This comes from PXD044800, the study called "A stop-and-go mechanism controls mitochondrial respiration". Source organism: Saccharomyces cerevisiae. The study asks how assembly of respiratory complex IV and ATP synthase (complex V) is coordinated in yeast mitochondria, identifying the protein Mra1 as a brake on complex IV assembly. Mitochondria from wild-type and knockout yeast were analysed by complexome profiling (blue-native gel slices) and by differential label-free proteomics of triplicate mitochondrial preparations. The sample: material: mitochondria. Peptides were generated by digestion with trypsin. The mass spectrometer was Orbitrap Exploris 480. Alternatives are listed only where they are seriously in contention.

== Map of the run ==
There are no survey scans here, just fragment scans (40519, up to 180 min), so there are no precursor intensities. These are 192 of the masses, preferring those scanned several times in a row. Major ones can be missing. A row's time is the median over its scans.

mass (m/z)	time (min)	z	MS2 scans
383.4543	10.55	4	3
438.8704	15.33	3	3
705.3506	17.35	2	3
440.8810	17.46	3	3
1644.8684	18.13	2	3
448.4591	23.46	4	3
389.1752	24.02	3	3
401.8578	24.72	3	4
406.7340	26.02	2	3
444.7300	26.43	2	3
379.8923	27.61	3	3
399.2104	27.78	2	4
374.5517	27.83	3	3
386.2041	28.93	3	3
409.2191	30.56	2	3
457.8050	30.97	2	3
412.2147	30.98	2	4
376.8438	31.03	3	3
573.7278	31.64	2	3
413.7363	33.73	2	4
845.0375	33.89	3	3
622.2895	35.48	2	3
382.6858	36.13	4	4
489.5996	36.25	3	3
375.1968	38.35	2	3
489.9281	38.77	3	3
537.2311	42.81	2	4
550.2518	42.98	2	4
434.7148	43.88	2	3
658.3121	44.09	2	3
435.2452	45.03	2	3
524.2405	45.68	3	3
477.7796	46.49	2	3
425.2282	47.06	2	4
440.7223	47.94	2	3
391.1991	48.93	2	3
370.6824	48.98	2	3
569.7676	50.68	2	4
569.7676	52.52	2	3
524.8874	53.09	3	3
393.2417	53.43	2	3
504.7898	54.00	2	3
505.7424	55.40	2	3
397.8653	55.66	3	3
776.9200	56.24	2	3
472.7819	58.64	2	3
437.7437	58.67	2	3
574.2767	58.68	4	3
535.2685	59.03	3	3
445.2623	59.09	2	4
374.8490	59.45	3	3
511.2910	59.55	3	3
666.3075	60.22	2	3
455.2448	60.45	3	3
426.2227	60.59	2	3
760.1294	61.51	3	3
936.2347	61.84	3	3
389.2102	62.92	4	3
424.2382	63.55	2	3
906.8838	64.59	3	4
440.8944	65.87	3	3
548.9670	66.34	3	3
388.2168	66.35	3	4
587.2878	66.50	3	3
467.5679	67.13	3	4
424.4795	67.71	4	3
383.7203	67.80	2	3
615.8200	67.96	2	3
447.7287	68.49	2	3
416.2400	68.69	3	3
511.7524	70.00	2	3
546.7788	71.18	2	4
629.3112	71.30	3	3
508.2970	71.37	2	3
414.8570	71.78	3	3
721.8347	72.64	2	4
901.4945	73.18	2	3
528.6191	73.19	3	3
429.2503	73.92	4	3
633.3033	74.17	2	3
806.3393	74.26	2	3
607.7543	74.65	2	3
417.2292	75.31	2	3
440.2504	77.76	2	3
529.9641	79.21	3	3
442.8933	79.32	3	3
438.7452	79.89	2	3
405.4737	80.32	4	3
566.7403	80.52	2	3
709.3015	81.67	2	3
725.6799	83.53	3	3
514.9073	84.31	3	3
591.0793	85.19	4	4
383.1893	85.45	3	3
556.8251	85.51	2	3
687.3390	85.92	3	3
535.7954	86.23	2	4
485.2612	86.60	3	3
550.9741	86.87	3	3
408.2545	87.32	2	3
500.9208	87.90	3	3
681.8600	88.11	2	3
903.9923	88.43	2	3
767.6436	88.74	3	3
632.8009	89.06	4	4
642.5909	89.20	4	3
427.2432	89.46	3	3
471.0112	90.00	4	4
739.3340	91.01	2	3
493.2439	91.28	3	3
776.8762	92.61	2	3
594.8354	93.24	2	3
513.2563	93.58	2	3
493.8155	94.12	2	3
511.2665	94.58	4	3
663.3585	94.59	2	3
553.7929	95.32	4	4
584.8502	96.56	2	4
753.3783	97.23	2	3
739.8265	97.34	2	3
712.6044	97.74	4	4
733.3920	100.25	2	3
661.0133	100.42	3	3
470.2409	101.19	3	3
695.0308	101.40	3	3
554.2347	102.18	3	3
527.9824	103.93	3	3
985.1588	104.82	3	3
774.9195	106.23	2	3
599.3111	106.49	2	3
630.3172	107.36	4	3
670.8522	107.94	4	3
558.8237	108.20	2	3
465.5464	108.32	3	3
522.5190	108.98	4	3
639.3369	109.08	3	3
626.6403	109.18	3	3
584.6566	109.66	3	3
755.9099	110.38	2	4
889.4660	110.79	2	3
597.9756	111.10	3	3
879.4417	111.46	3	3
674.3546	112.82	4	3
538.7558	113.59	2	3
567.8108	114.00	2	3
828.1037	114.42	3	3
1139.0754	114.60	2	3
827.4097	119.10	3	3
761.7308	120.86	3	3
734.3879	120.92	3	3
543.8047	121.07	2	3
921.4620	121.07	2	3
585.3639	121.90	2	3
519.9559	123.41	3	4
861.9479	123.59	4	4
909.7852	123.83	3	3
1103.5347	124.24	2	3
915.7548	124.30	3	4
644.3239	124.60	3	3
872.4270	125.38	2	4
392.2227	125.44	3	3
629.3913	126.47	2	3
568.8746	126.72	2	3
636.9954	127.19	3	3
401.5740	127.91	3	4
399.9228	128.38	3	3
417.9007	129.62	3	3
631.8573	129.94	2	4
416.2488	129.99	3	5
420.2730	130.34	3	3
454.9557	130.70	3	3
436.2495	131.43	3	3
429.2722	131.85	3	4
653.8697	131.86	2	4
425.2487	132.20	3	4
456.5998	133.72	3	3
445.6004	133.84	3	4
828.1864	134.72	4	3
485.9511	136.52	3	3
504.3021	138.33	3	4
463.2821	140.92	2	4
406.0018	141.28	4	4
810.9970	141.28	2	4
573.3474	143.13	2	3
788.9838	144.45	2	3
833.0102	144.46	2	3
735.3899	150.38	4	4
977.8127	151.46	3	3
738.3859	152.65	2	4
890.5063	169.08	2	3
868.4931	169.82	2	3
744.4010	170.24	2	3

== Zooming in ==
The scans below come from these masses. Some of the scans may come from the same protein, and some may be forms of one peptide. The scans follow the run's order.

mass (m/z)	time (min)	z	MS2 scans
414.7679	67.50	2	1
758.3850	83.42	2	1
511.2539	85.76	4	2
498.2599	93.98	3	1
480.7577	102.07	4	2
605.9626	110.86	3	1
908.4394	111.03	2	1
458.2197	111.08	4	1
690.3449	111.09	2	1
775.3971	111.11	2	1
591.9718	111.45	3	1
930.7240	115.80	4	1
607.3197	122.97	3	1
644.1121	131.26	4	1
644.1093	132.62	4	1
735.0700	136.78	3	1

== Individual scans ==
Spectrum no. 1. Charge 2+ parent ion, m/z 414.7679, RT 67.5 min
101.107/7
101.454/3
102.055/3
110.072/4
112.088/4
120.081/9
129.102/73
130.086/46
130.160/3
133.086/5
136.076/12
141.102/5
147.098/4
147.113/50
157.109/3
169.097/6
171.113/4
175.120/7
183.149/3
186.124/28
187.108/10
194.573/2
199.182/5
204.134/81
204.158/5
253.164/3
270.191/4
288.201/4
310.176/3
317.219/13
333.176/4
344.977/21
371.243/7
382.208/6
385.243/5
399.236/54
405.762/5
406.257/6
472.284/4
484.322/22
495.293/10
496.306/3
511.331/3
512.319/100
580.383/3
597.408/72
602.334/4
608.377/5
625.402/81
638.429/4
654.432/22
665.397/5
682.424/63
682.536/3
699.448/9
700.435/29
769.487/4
Ranking:
- RLELLGK [near certain, 98%]
From: Cytochrome c oxidase subunit 4, mitochondrial (COX4, P04037) (or a close relative)
Interpreted peaks:
  101.107 imm(K)
  102.055 imm(E)
  112.088 imm(R-17)
  129.102 y1-18
  130.086 y1-17
  147.113 y1
  171.113 internal LG
  186.124 y2-18
  187.108 y2-17
  204.134 y2
  253.164 b2-17
  270.191 b2
  317.219 y3
  371.243 a3
  382.208 b3-17
  399.236 b3
  405.762 p-18(2+)
  406.257 p-17(2+)
  484.322 a4
  495.293 b4-17
  512.319 b4
  597.408 a5
  608.377 b5-17
  625.402 b5
  654.432 a6
  665.397 b6-17
  682.424 b6

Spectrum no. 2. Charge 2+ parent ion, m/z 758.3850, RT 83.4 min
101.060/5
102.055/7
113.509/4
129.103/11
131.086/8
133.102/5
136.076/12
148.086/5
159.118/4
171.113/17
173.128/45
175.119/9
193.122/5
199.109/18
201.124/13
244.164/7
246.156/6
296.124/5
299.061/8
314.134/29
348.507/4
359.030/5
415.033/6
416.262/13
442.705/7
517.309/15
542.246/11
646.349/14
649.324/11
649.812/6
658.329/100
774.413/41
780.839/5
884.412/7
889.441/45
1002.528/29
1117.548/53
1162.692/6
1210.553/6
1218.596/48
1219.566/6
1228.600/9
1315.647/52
Ranking:
- TVPTDLDQETGLAR [near certain, 99%]
From: Cytochrome c oxidase subunit 4, mitochondrial (COX4, P04037)
Interpreted peaks:
  102.055 imm(E)
  171.113 internal GL
  173.128 a2
  175.119 y1
  199.109 internal PT
  201.124 b2
  246.156 y2
  296.124 internal PTD-18
  314.134 internal PTD
  416.262 y4
  517.309 y5
  542.246 internal PTDLD
  646.349 y6
  649.324 y12-18(2+)
  649.812 y12-17(2+)
  658.329 y12(2+)
  774.413 y7
  889.441 y8
  1002.528 y9
  1117.548 y10
  1218.596 y11
  1315.647 y12

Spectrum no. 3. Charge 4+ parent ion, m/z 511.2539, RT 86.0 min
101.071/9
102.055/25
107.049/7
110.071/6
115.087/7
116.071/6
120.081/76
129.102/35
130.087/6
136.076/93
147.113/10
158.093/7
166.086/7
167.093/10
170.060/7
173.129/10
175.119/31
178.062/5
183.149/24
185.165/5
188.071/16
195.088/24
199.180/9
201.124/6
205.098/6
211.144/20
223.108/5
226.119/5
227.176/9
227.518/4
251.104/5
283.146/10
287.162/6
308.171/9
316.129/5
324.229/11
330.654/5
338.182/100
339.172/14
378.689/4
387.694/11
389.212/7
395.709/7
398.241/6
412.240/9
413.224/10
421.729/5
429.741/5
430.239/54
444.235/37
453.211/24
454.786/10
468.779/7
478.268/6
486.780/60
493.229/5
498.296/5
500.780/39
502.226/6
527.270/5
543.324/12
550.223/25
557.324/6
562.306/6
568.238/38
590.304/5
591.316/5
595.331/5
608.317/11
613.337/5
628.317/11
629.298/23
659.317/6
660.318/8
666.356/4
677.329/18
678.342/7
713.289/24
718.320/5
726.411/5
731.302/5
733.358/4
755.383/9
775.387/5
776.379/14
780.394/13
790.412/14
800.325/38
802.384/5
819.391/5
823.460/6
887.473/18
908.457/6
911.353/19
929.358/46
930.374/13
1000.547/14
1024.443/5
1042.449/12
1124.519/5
Ranking: no reliable match

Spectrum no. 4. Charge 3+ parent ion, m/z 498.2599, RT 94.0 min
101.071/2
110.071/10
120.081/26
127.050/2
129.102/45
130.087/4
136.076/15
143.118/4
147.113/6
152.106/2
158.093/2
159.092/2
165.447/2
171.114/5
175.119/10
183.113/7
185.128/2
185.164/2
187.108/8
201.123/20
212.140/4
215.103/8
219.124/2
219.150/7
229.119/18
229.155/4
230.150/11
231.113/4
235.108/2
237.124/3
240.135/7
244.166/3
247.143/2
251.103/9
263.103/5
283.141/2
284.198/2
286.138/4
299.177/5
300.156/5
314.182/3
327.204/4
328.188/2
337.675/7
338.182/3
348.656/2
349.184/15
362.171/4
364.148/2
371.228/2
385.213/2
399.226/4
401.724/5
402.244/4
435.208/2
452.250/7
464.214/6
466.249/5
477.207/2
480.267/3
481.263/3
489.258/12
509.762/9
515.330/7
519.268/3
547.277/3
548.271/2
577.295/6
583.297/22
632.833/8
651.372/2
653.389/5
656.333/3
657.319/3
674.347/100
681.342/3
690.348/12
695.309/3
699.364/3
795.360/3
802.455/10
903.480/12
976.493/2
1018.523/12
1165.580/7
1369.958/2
Ranking:
- IDVFDTKPLDSSR [near certain, 99%]
From: Cytochrome c oxidase subunit 4, mitochondrial (COX4, P04037)
Interpreted peaks:
  120.081 imm(F)
  158.093 y1-17
  175.119 y1
  187.108 internal DV-28
  201.123 a2
  212.140 internal TK-18
  215.103 internal DV
  219.150 internal VF-28
  229.119 b2
  230.150 internal TK
  235.108 internal FD-28
  247.143 internal VF
  263.103 internal FD
  327.204 internal TKP
  328.188 b3
  337.675 y6(2+)
  349.184 y3
  362.171 internal DVF
  401.724 y7(2+)
  452.250 y8(2+)
  464.214 y4
  509.762 y9(2+)
  577.295 y5
  583.297 y10(2+)
  632.833 y11(2+)
  656.333 y6-18
  657.319 y6-17
  674.347 y6
  681.342 y12-18(2+)
  690.348 y12(2+)
  903.480 y8
  1018.523 y9
  1165.580 y10

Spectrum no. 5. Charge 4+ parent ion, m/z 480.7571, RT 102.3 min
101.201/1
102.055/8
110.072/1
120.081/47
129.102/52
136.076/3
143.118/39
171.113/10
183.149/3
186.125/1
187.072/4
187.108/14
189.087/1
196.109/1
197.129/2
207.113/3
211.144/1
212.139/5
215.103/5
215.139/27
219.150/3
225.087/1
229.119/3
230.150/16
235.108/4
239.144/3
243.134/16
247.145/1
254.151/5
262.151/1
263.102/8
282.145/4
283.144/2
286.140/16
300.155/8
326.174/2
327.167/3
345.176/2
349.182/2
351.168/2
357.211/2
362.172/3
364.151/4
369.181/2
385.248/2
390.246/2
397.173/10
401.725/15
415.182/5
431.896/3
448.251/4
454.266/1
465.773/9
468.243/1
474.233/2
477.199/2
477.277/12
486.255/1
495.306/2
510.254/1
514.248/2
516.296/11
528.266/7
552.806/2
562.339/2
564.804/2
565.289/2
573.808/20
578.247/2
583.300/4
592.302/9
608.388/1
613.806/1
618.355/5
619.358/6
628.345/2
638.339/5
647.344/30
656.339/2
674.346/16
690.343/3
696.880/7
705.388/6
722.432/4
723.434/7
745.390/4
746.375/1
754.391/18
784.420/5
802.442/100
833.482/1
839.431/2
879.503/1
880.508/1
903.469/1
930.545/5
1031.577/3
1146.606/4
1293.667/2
Ranking:
- LEGIDVFDTKPLDSSRK [near certain, 99%]
From: Cytochrome c oxidase subunit 4, mitochondrial (COX4, P04037)
Interpreted peaks:
  102.055 imm(E)
  120.081 imm(F)
  129.102 y1-18
  143.118 internal GI-28
  171.113 internal GI
  183.149 internal PL-28
  187.072 internal EG
  187.108 internal DV-28
  211.144 internal PL
  212.139 internal TK-18
  215.103 internal DV
  215.139 a2
  219.150 internal VF-28
  229.119 internal ID
  230.150 internal TK
  235.108 internal FD-28
  239.144 y4(2+)
  243.134 b2
  247.145 internal VF
  263.102 internal FD
  282.145 b3-18
  286.140 internal GID
  300.155 b3
  327.167 internal DTK-18
  345.176 internal DTK
  362.172 internal DVF
  364.151 internal FDT
  390.246 y3
  401.725 y7(2+)
  415.182 internal EGID
  431.896 y11(3+)
  454.266 internal KPLD
  465.773 y8(2+)
  477.199 internal DVFD
  477.277 y4
  510.254 b5-18
  516.296 y9(2+)
  528.266 b5
  564.804 y10-18(2+)
  565.289 y10-17(2+)
  573.808 y10(2+)
  592.302 y5
  638.339 y11-18(2+)
  647.344 y11(2+)
  656.339 b12-17(2+)
  696.880 y12(2+)
  705.388 y6
  745.390 y13-18(2+)
  754.391 y13(2+)
  784.420 y7-18
  802.442 y7
  839.431 y15(2+)
  930.545 y8
  1031.577 y9
  1146.606 y10
  1293.667 y11

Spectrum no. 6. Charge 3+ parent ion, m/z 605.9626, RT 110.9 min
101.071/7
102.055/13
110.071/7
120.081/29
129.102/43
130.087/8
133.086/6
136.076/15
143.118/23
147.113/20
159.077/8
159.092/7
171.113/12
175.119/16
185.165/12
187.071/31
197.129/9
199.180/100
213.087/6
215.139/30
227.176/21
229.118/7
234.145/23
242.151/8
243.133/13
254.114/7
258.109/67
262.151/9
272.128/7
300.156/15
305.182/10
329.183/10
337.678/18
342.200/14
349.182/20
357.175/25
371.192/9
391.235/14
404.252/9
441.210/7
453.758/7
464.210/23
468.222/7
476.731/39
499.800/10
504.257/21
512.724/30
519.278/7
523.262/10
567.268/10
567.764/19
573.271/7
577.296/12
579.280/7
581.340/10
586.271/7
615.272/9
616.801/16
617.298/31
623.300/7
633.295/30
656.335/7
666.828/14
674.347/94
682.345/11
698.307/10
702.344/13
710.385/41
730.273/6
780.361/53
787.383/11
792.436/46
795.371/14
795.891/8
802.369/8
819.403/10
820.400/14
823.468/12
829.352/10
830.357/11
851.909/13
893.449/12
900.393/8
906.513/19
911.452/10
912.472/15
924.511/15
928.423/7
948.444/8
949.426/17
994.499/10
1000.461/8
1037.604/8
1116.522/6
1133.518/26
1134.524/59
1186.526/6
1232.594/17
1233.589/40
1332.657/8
Compared with scan 5, the neutral mass is about 104.13 Da lighter. Shared peaks include that scan's b2 and b3. Shifted by that mass, divided by the ion's charge: that scan's y15(2+) to 787.383 (y14(2+) here).
Ranking:
- LEGIDVFDTKPLDSSR plus an aluminium ion in place of three protons (+23.958 Da), site not determined [very likely, 90%]
From: Cytochrome c oxidase subunit 4, mitochondrial (COX4, P04037)
Interpreted peaks:
  102.055 imm(E)
  120.081 imm(F)
  175.119 y1
  215.139 a2
  243.133 b2
  262.151 y2
  300.156 b3
  337.678 y6(2+)
  349.182 y3
  464.210 y4
  577.296 y5
  656.335 y6-18
  674.347 y6
  780.361 b7-18
  787.383 y14(2+)
  851.909 y15(2+)

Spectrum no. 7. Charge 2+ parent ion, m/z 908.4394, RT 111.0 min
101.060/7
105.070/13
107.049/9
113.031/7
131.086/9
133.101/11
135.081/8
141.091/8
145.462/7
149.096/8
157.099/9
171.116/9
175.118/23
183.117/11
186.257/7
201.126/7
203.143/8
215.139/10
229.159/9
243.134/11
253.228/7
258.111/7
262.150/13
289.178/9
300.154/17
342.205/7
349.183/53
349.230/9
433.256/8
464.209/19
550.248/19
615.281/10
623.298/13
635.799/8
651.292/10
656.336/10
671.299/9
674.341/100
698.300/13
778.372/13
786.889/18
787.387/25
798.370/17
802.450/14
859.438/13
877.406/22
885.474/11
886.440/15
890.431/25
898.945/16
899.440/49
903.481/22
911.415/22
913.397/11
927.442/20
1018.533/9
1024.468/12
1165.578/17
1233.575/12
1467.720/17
Same neutral mass as scan 6, in a different charge state and at about the same time. The peaks in common include that scan's b2, b3, y1, y2, y3, y4, y6 and y14(2+).
Ranking:
- LEGIDVFDTKPLDSSR and an aluminium ion in place of three protons (+23.958 Da), position not fixed by the fragments [very likely, 90%]
From: Cytochrome c oxidase subunit 4, mitochondrial (COX4, P04037)
Interpreted peaks:
  175.118 y1
  215.139 a2
  243.134 b2
  262.150 y2
  300.154 b3
  349.183 y3
  464.209 y4
  623.298 a6
  651.292 b6
  656.336 y6-18
  674.341 y6
  778.372 y14-18(2+)
  787.387 y14(2+)
  798.370 b7
  802.450 y7
  885.474 y8-18
  899.440 p-18(2+)
  903.481 y8
  913.397 b8
  1018.533 y9
  1165.578 y10
  1467.720 b13

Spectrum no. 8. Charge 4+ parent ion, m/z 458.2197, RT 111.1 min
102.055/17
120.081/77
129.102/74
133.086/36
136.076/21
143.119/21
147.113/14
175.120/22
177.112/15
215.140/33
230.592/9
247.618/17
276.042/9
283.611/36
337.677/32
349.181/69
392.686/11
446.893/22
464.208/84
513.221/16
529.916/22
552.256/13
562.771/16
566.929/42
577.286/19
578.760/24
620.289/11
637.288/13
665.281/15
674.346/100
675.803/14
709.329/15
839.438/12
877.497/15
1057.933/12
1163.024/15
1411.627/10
Against scan 6, the neutral mass is about 13.98 Da heavier. The peaks in common include that scan's y1, y3, y4, y5, y6 and y6(2+).
Ranking:
- LEGIDVFDTKPLDSSR and a calcium ion in place of two protons (+37.947 Da), position not fixed by the fragments [very likely, 90%]
From: Cytochrome c oxidase subunit 4, mitochondrial (COX4, P04037)
Interpreted peaks:
  102.055 imm(E)
  120.081 imm(F)
  175.120 y1
  215.140 a2
  337.677 y6(2+)
  349.181 y3
  464.208 y4
  529.916 y14(3+)
  577.286 y5
  578.760 b10(2+)
  637.288 a6
  665.281 b6
  674.346 y6
  709.329 y12(2+)

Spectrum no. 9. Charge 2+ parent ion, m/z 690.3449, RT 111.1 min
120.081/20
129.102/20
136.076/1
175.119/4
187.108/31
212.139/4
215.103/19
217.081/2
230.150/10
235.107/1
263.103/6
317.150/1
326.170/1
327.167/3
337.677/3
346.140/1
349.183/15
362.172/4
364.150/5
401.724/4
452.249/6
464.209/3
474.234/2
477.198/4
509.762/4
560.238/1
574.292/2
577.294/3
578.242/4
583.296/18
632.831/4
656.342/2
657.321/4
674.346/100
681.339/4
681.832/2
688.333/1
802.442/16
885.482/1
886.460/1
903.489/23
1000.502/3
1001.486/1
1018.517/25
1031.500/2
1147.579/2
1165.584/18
Against scan 4, this peptide measures about 113.08 Da lighter. The peaks in common include that scan's y7(2+), y8, y8(2+), y9, y9(2+), y10, y10(2+) and y11(2+). Shifted by that mass: scan 4's b3 to 215.103 (b2 here).
Ranking:
- DVFDTKPLDSSR [near certain, 99%]
From: Cytochrome c oxidase subunit 4, mitochondrial (COX4, P04037)
Interpreted peaks:
  120.081 imm(F)
  175.119 y1
  187.108 a2
  212.139 internal TK-18
  215.103 b2
  217.081 internal DT
  230.150 internal TK
  235.107 internal FD-28
  263.103 internal FD
  326.170 internal PLD
  337.677 y6(2+)
  346.140 internal FDT-18
  349.183 y3
  362.172 b3
  364.150 internal FDT
  401.724 y7(2+)
  452.249 y8(2+)
  464.209 y4
  477.198 b4
  509.762 y9(2+)
  560.238 b5-18
  574.292 y10-18(2+)
  577.294 y5
  578.242 b5
  583.296 y10(2+)
  632.831 y11(2+)
  656.342 y6-18
  657.321 y6-17
  674.346 y6
  681.339 p-18(2+)
  681.832 p-17(2+)
  688.333 b6-18
  802.442 y7
  885.482 y8-18
  886.460 y8-17
  903.489 y8
  1000.502 y9-18
  1001.486 y9-17
  1018.517 y9
  1031.500 b9
  1147.579 y10-18
  1165.584 y10

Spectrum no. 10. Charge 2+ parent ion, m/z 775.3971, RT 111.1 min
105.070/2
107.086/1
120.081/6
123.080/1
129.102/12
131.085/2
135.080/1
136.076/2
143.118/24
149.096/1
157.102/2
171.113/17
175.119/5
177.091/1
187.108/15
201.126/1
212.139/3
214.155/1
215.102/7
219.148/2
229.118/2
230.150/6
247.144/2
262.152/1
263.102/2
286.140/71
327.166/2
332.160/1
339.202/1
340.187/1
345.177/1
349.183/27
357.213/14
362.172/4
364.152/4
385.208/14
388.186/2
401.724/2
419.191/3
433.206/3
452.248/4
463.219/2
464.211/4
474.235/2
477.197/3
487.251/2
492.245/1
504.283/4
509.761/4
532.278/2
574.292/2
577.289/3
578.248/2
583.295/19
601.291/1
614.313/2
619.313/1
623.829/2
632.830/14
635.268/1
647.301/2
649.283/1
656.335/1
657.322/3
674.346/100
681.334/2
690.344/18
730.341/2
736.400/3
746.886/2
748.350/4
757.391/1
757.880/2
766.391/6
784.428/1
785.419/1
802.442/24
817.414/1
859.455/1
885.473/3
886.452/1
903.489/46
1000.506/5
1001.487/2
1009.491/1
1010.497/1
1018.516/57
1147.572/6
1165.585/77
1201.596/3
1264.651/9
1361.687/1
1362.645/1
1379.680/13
Compared with scan 4, this peptide measures about 57.02 Da heavier. The peaks in common include scan 4's y8, y8(2+), y9, y9(2+), y10, y10(2+), y11(2+) and y12(2+). Moved by the same mass: scan 4's b2 to 286.140 (b3 here), b3 to 385.208 (b4 here).
Ranking:
- GIDVFDTKPLDSSR [near certain, 99%]
From: Cytochrome c oxidase subunit 4, mitochondrial (COX4, P04037)
Interpreted peaks:
  120.081 imm(F)
  143.118 a2
  171.113 b2
  175.119 y1
  187.108 internal DV-28
  212.139 internal TK-18
  215.102 internal DV
  219.148 internal VF-28
  229.118 internal ID
  230.150 internal TK
  247.144 internal VF
  262.152 y2
  263.102 internal FD
  286.140 b3
  327.166 internal DTK-18
  332.160 y3-17
  345.177 internal DTK
  349.183 y3
  357.213 a4
  362.172 internal DVF
  364.152 internal FDT
  385.208 b4
  401.724 y7(2+)
  452.248 y8(2+)
  463.219 internal VFDT
  464.211 y4
  477.197 internal DVFD
  487.251 b9(2+)
  492.245 internal FDTK
  504.283 a5
  509.761 y9(2+)
  532.278 b5
  574.292 y10-18(2+)
  577.289 y5
  583.295 y10(2+)
  619.313 a6
  623.829 y11-18(2+)
  632.830 y11(2+)
  647.301 b6
  656.335 y6-18
  657.322 y6-17
  674.346 y6
  681.334 y12-18(2+)
  690.344 y12(2+)
  730.341 b7-18
  746.886 y13(2+)
  748.350 b7
  766.391 p-18(2+)
  784.428 y7-18
  785.419 y7-17
  802.442 y7
  885.473 y8-18
  903.489 y8
  1000.506 y9-18
  1001.487 y9-17
  1018.516 y9
  1147.572 y10-18
  1165.585 y10
  1264.651 y11
  1362.645 y12-17
  1379.680 y12

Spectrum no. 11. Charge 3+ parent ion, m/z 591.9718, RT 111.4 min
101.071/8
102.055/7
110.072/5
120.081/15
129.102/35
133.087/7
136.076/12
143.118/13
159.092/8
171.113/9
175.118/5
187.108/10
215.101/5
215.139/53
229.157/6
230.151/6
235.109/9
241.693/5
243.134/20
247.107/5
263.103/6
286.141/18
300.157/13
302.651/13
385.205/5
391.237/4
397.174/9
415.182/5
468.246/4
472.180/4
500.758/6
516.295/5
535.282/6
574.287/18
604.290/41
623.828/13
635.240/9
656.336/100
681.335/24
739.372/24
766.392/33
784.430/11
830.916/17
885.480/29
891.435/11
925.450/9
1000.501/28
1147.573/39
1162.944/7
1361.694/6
Ranking:
- LEGIDVFDTKPLD(-18.01)SSR [toss-up, 45%]
- LEGIDVFDTKPLDS(-18.01)SR [long shot, 20%]
- LEGIDVFDTKPLDSS(-18.01)R [long shot, 20%]
From: Cytochrome c oxidase subunit 4, mitochondrial (COX4, P04037)
Interpreted peaks, taking the likeliest candidate:
  102.055 imm(E)
  120.081 imm(F)
  143.118 internal GI-28
  171.113 internal GI
  175.118 y1
  187.108 internal DV-28
  215.101 internal DV
  215.139 a2
  230.151 internal TK
  235.109 internal FD-28
  243.134 b2
  263.103 internal FD
  286.141 internal GID
  300.157 b3
  415.182 internal EGID
  500.758 y9(2+)
  574.287 y10(2+)
  623.828 y11(2+)
  656.336 y6
  681.335 y12(2+)
  766.392 y14(2+)
  784.430 y7
  830.916 y15(2+)
  885.480 y8
  1000.501 y9
  1147.573 y10
  1361.694 y12

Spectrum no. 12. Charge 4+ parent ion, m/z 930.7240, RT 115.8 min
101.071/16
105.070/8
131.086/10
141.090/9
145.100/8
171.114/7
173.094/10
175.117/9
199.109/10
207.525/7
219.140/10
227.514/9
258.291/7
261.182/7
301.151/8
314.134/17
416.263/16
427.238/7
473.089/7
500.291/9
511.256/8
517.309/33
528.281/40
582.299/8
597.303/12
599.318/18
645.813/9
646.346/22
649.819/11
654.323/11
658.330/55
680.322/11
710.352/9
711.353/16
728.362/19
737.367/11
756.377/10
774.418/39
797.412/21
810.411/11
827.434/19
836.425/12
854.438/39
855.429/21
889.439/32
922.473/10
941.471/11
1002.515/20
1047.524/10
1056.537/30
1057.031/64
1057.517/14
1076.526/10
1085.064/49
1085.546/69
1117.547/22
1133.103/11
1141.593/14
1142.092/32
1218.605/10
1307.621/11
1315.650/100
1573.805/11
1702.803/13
Against scan 2, the neutral mass is about 2204.11 Da heavier. Recurring here: scan 2's y6, y7, y8, y9, y10, y11, y12 and y12(2+).
Ranking:
- TAQNLAEVNGPETLIGPGAK(+57.02)EGTVPTDLDQETGLAR [toss-up, 55%]
- TAQNLAEVNGPETLIGPGAKE(+57.02)GTVPTDLDQETGLAR [long shot, 10%]
From: Cytochrome c oxidase subunit 4, mitochondrial (COX4, P04037), if the peptide is right
Interpreted peaks, taking the likeliest candidate:
  101.071 imm(Q)
  171.114 internal IG
  173.094 b2
  175.117 y1
  199.109 internal PT
  301.151 b3
  314.134 internal PTD
  416.263 y4
  500.291 y5-17
  511.256 b5-17
  517.309 y5
  528.281 b5
  582.299 b6-17
  597.303 internal PGAK(+57.02)EG
  599.318 b6
  646.346 y6
  649.819 y12-17(2+)
  658.330 y12(2+)
  710.352 b7-18
  728.362 b7
  774.418 y7
  810.411 b8-17
  827.434 b8
  889.439 y8
  941.471 b9
  1002.515 y9
  1047.524 y20-18(2+)
  1056.537 y20(2+)
  1057.031 y20(2+) 13C
  1076.526 y21-17(2+)
  1085.064 y21(2+)
  1117.547 y10
  1141.593 y22(2+)
  1142.092 y22(2+) 13C
  1218.605 y11
  1307.621 b13-18
  1315.650 y12

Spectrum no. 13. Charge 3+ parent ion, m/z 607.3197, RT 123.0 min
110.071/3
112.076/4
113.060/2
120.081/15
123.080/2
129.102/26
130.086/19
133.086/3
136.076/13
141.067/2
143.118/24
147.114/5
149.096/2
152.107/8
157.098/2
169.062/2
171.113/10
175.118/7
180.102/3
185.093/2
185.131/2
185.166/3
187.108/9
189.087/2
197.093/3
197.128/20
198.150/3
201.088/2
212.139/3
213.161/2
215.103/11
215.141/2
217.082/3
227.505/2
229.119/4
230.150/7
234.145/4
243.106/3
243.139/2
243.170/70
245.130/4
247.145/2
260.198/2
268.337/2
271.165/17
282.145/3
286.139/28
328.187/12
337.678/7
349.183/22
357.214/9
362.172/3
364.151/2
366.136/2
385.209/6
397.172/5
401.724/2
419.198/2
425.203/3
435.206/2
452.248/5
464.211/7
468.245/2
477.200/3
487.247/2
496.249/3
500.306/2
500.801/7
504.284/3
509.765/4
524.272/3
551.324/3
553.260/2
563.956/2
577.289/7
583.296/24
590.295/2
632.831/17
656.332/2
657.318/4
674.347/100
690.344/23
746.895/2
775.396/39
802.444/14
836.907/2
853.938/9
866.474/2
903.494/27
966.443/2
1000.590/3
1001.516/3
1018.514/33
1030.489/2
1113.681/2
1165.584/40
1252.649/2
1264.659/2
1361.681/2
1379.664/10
Ranking: unassigned

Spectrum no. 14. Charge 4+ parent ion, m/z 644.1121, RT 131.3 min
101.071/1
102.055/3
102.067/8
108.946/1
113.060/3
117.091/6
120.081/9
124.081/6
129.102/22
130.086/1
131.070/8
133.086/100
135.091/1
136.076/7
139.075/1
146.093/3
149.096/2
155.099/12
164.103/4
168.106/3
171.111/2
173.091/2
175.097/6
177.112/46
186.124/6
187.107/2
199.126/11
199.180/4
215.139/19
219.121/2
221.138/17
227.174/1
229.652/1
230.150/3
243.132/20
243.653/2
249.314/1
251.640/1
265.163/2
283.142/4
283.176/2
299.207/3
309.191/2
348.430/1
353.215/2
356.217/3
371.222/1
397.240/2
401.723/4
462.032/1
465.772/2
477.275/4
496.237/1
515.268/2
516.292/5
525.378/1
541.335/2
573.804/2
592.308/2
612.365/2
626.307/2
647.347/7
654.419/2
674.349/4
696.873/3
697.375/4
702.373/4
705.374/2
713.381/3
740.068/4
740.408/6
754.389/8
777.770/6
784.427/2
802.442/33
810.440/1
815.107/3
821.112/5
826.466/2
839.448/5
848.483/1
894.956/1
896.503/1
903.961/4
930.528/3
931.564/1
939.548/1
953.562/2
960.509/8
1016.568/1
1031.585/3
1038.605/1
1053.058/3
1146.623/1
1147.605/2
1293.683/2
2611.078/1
Compared with scan 5, the neutral mass is about 653.42 Da heavier. Shared peaks include that scan's y9(2+), y10, y10(2+), y11, y11(2+), y12(2+), y13(2+) and y15(2+). Moved by the same mass: scan 5's b3 to 953.562 (b9 here).
Ranking:
- LELLGKLEGIDVFDTKPLDSSRK [near certain, 99%]
From: Cytochrome c oxidase subunit 4, mitochondrial (COX4, P04037)
Interpreted peaks:
  102.055 imm(E)
  120.081 imm(F)
  129.102 y1-18
  130.086 y1-17
  215.139 a2
  243.132 b2
  299.207 internal LGK
  356.217 b3
  401.723 y7(2+)
  465.772 y8(2+)
  477.275 y4
  516.292 y9(2+)
  573.804 y10(2+)
  592.308 y5
  647.347 y11(2+)
  654.419 b6
  696.873 y12(2+)
  697.375 y12(2+) 13C
  702.373 y19(3+)
  740.068 y20(3+)
  740.408 y20(3+) 13C
  754.389 y13(2+)
  777.770 y21(3+)
  784.427 y7-18
  802.442 y7
  839.448 y15(2+)
  894.956 y16-18(2+)
  903.961 y16(2+)
  930.528 y8
  953.562 b9
  960.509 y17(2+)
  1031.585 y9
  1053.058 y19(2+)
  1146.623 y10
  1293.683 y11

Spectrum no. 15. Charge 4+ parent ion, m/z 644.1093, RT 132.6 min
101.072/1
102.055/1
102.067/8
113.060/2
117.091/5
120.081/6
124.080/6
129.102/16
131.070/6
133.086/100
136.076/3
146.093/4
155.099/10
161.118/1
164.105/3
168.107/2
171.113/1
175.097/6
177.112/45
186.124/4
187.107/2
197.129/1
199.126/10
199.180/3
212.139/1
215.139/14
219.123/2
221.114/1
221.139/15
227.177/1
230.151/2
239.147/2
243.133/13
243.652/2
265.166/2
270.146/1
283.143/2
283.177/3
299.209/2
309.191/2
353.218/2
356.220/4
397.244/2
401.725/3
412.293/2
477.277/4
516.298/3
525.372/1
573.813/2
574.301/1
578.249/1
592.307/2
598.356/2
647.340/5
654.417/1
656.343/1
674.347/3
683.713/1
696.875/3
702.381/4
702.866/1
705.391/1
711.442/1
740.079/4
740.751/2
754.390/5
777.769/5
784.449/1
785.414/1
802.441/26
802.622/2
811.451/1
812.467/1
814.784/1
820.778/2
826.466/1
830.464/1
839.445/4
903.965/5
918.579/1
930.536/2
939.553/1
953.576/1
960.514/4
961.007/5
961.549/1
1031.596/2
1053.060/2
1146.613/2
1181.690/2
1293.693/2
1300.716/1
Same precursor as scan 14. Recurring here: that scan's y13(2+), y15(2+), y16(2+), y17(2+), y19(2+), y19(3+), y20(3+) and y21(3+).
Ranking:
- LELLGKLEGIDVFDTKPLDSSRK [near certain, 99%]
From: Cytochrome c oxidase subunit 4, mitochondrial (COX4, P04037)
Interpreted peaks:
  102.055 imm(E)
  120.081 imm(F)
  129.102 y1-18
  215.139 a2
  239.147 y4(2+)
  243.133 b2
  299.209 internal LGK
  356.220 b3
  401.725 y7(2+)
  412.293 internal LLGK
  477.277 y4
  516.298 y9(2+)
  573.813 y10(2+)
  574.301 y5-18
  592.307 y5
  647.340 y11(2+)
  654.417 b6
  696.875 y12(2+)
  702.381 y19(3+)
  705.391 y6
  740.079 y20(3+)
  754.390 y13(2+)
  777.769 y21(3+)
  785.414 y7-17
  802.441 y7
  820.778 y22(3+)
  839.445 y15(2+)
  903.965 y16(2+)
  930.536 y8
  953.576 b9
  960.514 y17(2+)
  1031.596 y9
  1053.060 y19(2+)
  1146.613 y10
  1181.690 b11
  1293.693 y11

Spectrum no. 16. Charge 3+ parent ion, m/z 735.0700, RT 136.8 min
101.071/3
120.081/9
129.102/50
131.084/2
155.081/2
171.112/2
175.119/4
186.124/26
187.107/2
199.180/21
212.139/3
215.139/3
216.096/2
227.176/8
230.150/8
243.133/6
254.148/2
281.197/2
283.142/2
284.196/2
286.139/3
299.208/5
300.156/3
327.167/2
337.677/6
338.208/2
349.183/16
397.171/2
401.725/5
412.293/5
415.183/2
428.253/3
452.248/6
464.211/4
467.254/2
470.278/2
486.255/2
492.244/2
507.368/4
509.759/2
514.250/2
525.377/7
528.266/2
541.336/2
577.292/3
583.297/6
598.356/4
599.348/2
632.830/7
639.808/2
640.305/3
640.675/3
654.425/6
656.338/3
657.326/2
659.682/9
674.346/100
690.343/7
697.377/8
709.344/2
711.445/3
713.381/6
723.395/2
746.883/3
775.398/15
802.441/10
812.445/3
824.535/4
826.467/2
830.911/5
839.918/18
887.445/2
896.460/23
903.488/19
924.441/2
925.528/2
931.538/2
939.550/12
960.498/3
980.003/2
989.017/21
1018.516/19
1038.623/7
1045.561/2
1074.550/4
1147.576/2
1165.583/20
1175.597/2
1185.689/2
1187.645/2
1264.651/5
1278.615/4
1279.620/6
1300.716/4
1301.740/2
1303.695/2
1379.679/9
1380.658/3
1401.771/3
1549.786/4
Against scan 15, the neutral mass is about 370.22 Da lighter. Moved by the same mass, divided by the ion's charge: that scan's b6 to 284.196 (b3 here), y17(2+) to 775.398 (y14(2+) here), y22(3+) to 697.377 (y19(3+) here).
Ranking:
- LLGKLEGIDVFDTKPLDSSR [near certain, 99%]
From: Cytochrome c oxidase subunit 4, mitochondrial (COX4, P04037)
Interpreted peaks:
  120.081 imm(F)
  171.112 internal LG
  175.119 y1
  186.124 internal GK
  199.180 a2
  212.139 internal TK-18
  215.139 internal LE-28
  227.176 b2
  230.150 internal TK
  243.133 internal LE
  284.196 b3
  286.139 internal GID
  299.208 internal LGK
  300.156 internal LEG
  337.677 y6(2+)
  349.183 y3
  401.725 y7(2+)
  412.293 b4
  415.183 internal EGID
  428.253 internal GKLE
  452.248 y8(2+)
  464.211 y4
  470.278 b9(2+)
  492.244 internal FDTK
  507.368 b5-18
  509.759 y9(2+)
  525.377 b5
  577.292 y5
  583.297 y10(2+)
  632.830 y11(2+)
  640.675 y17(3+)
  656.338 y6-18
  657.326 y6-17
  659.682 y18(3+)
  674.346 y6
  690.343 y12(2+)
  697.377 y19(3+)
  711.445 b7
  746.883 y13(2+)
  775.398 y14(2+)
  802.441 y7
  830.911 y15-18(2+)
  839.918 y15(2+)
  896.460 y16(2+)
  903.488 y8
  939.550 b9
  960.498 y17(2+)
  989.017 y18(2+)
  1018.516 y9
  1038.623 b10
  1045.561 y19(2+)
  1147.576 y10-18
  1165.583 y10
  1185.689 b11
  1264.651 y11
  1300.716 b12
  1379.679 y12
  1401.771 b13
  1549.786 y14

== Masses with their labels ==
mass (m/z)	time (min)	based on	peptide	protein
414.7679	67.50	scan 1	RLELLGK	COX4 (or a close relative)
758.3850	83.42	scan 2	TVPTDLDQETGLAR	COX4
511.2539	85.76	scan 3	unassigned	-
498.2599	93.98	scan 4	IDVFDTKPLDSSR	COX4
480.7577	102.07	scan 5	LEGIDVFDTKPLDSSRK	COX4
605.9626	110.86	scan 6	LEGIDVFDTKPLDSSR, carrying an aluminium ion in place of three protons (+23.958 Da) at an undetermined site	COX4
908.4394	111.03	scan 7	LEGIDVFDTKPLDSSR with an aluminium ion in place of three protons (+23.958 Da); the site is not settled	COX4
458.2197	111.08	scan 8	LEGIDVFDTKPLDSSR with a calcium ion in place of two protons (+37.947 Da) (unlocalised)	COX4
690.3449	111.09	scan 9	DVFDTKPLDSSR	COX4
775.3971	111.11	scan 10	GIDVFDTKPLDSSR	COX4
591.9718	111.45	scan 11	LEGIDVFDTKPLD(-18.01)SSR (site uncertain)	COX4
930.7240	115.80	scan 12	TAQNLAEVNGPETLIGPGAK(+57.02)EGTVPTDLDQETGLAR (uncertain)	COX4, if the peptide is right
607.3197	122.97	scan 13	unassigned	-
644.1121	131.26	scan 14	LELLGKLEGIDVFDTKPLDSSRK	COX4
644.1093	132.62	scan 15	LELLGKLEGIDVFDTKPLDSSRK	COX4
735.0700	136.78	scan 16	LLGKLEGIDVFDTKPLDSSR	COX4

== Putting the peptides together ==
- Scans 1, 2, 4, 5, 6, 7, 8, 9, 10, 11, 14, 15 and 16: 9 peptides of Cytochrome c oxidase subunit 4, mitochondrial (COX4, P04037). These scans cover residues 55-91 of its 155 residues. 1 of the peptides could also come from a close relative. Scan 12 may belong here too.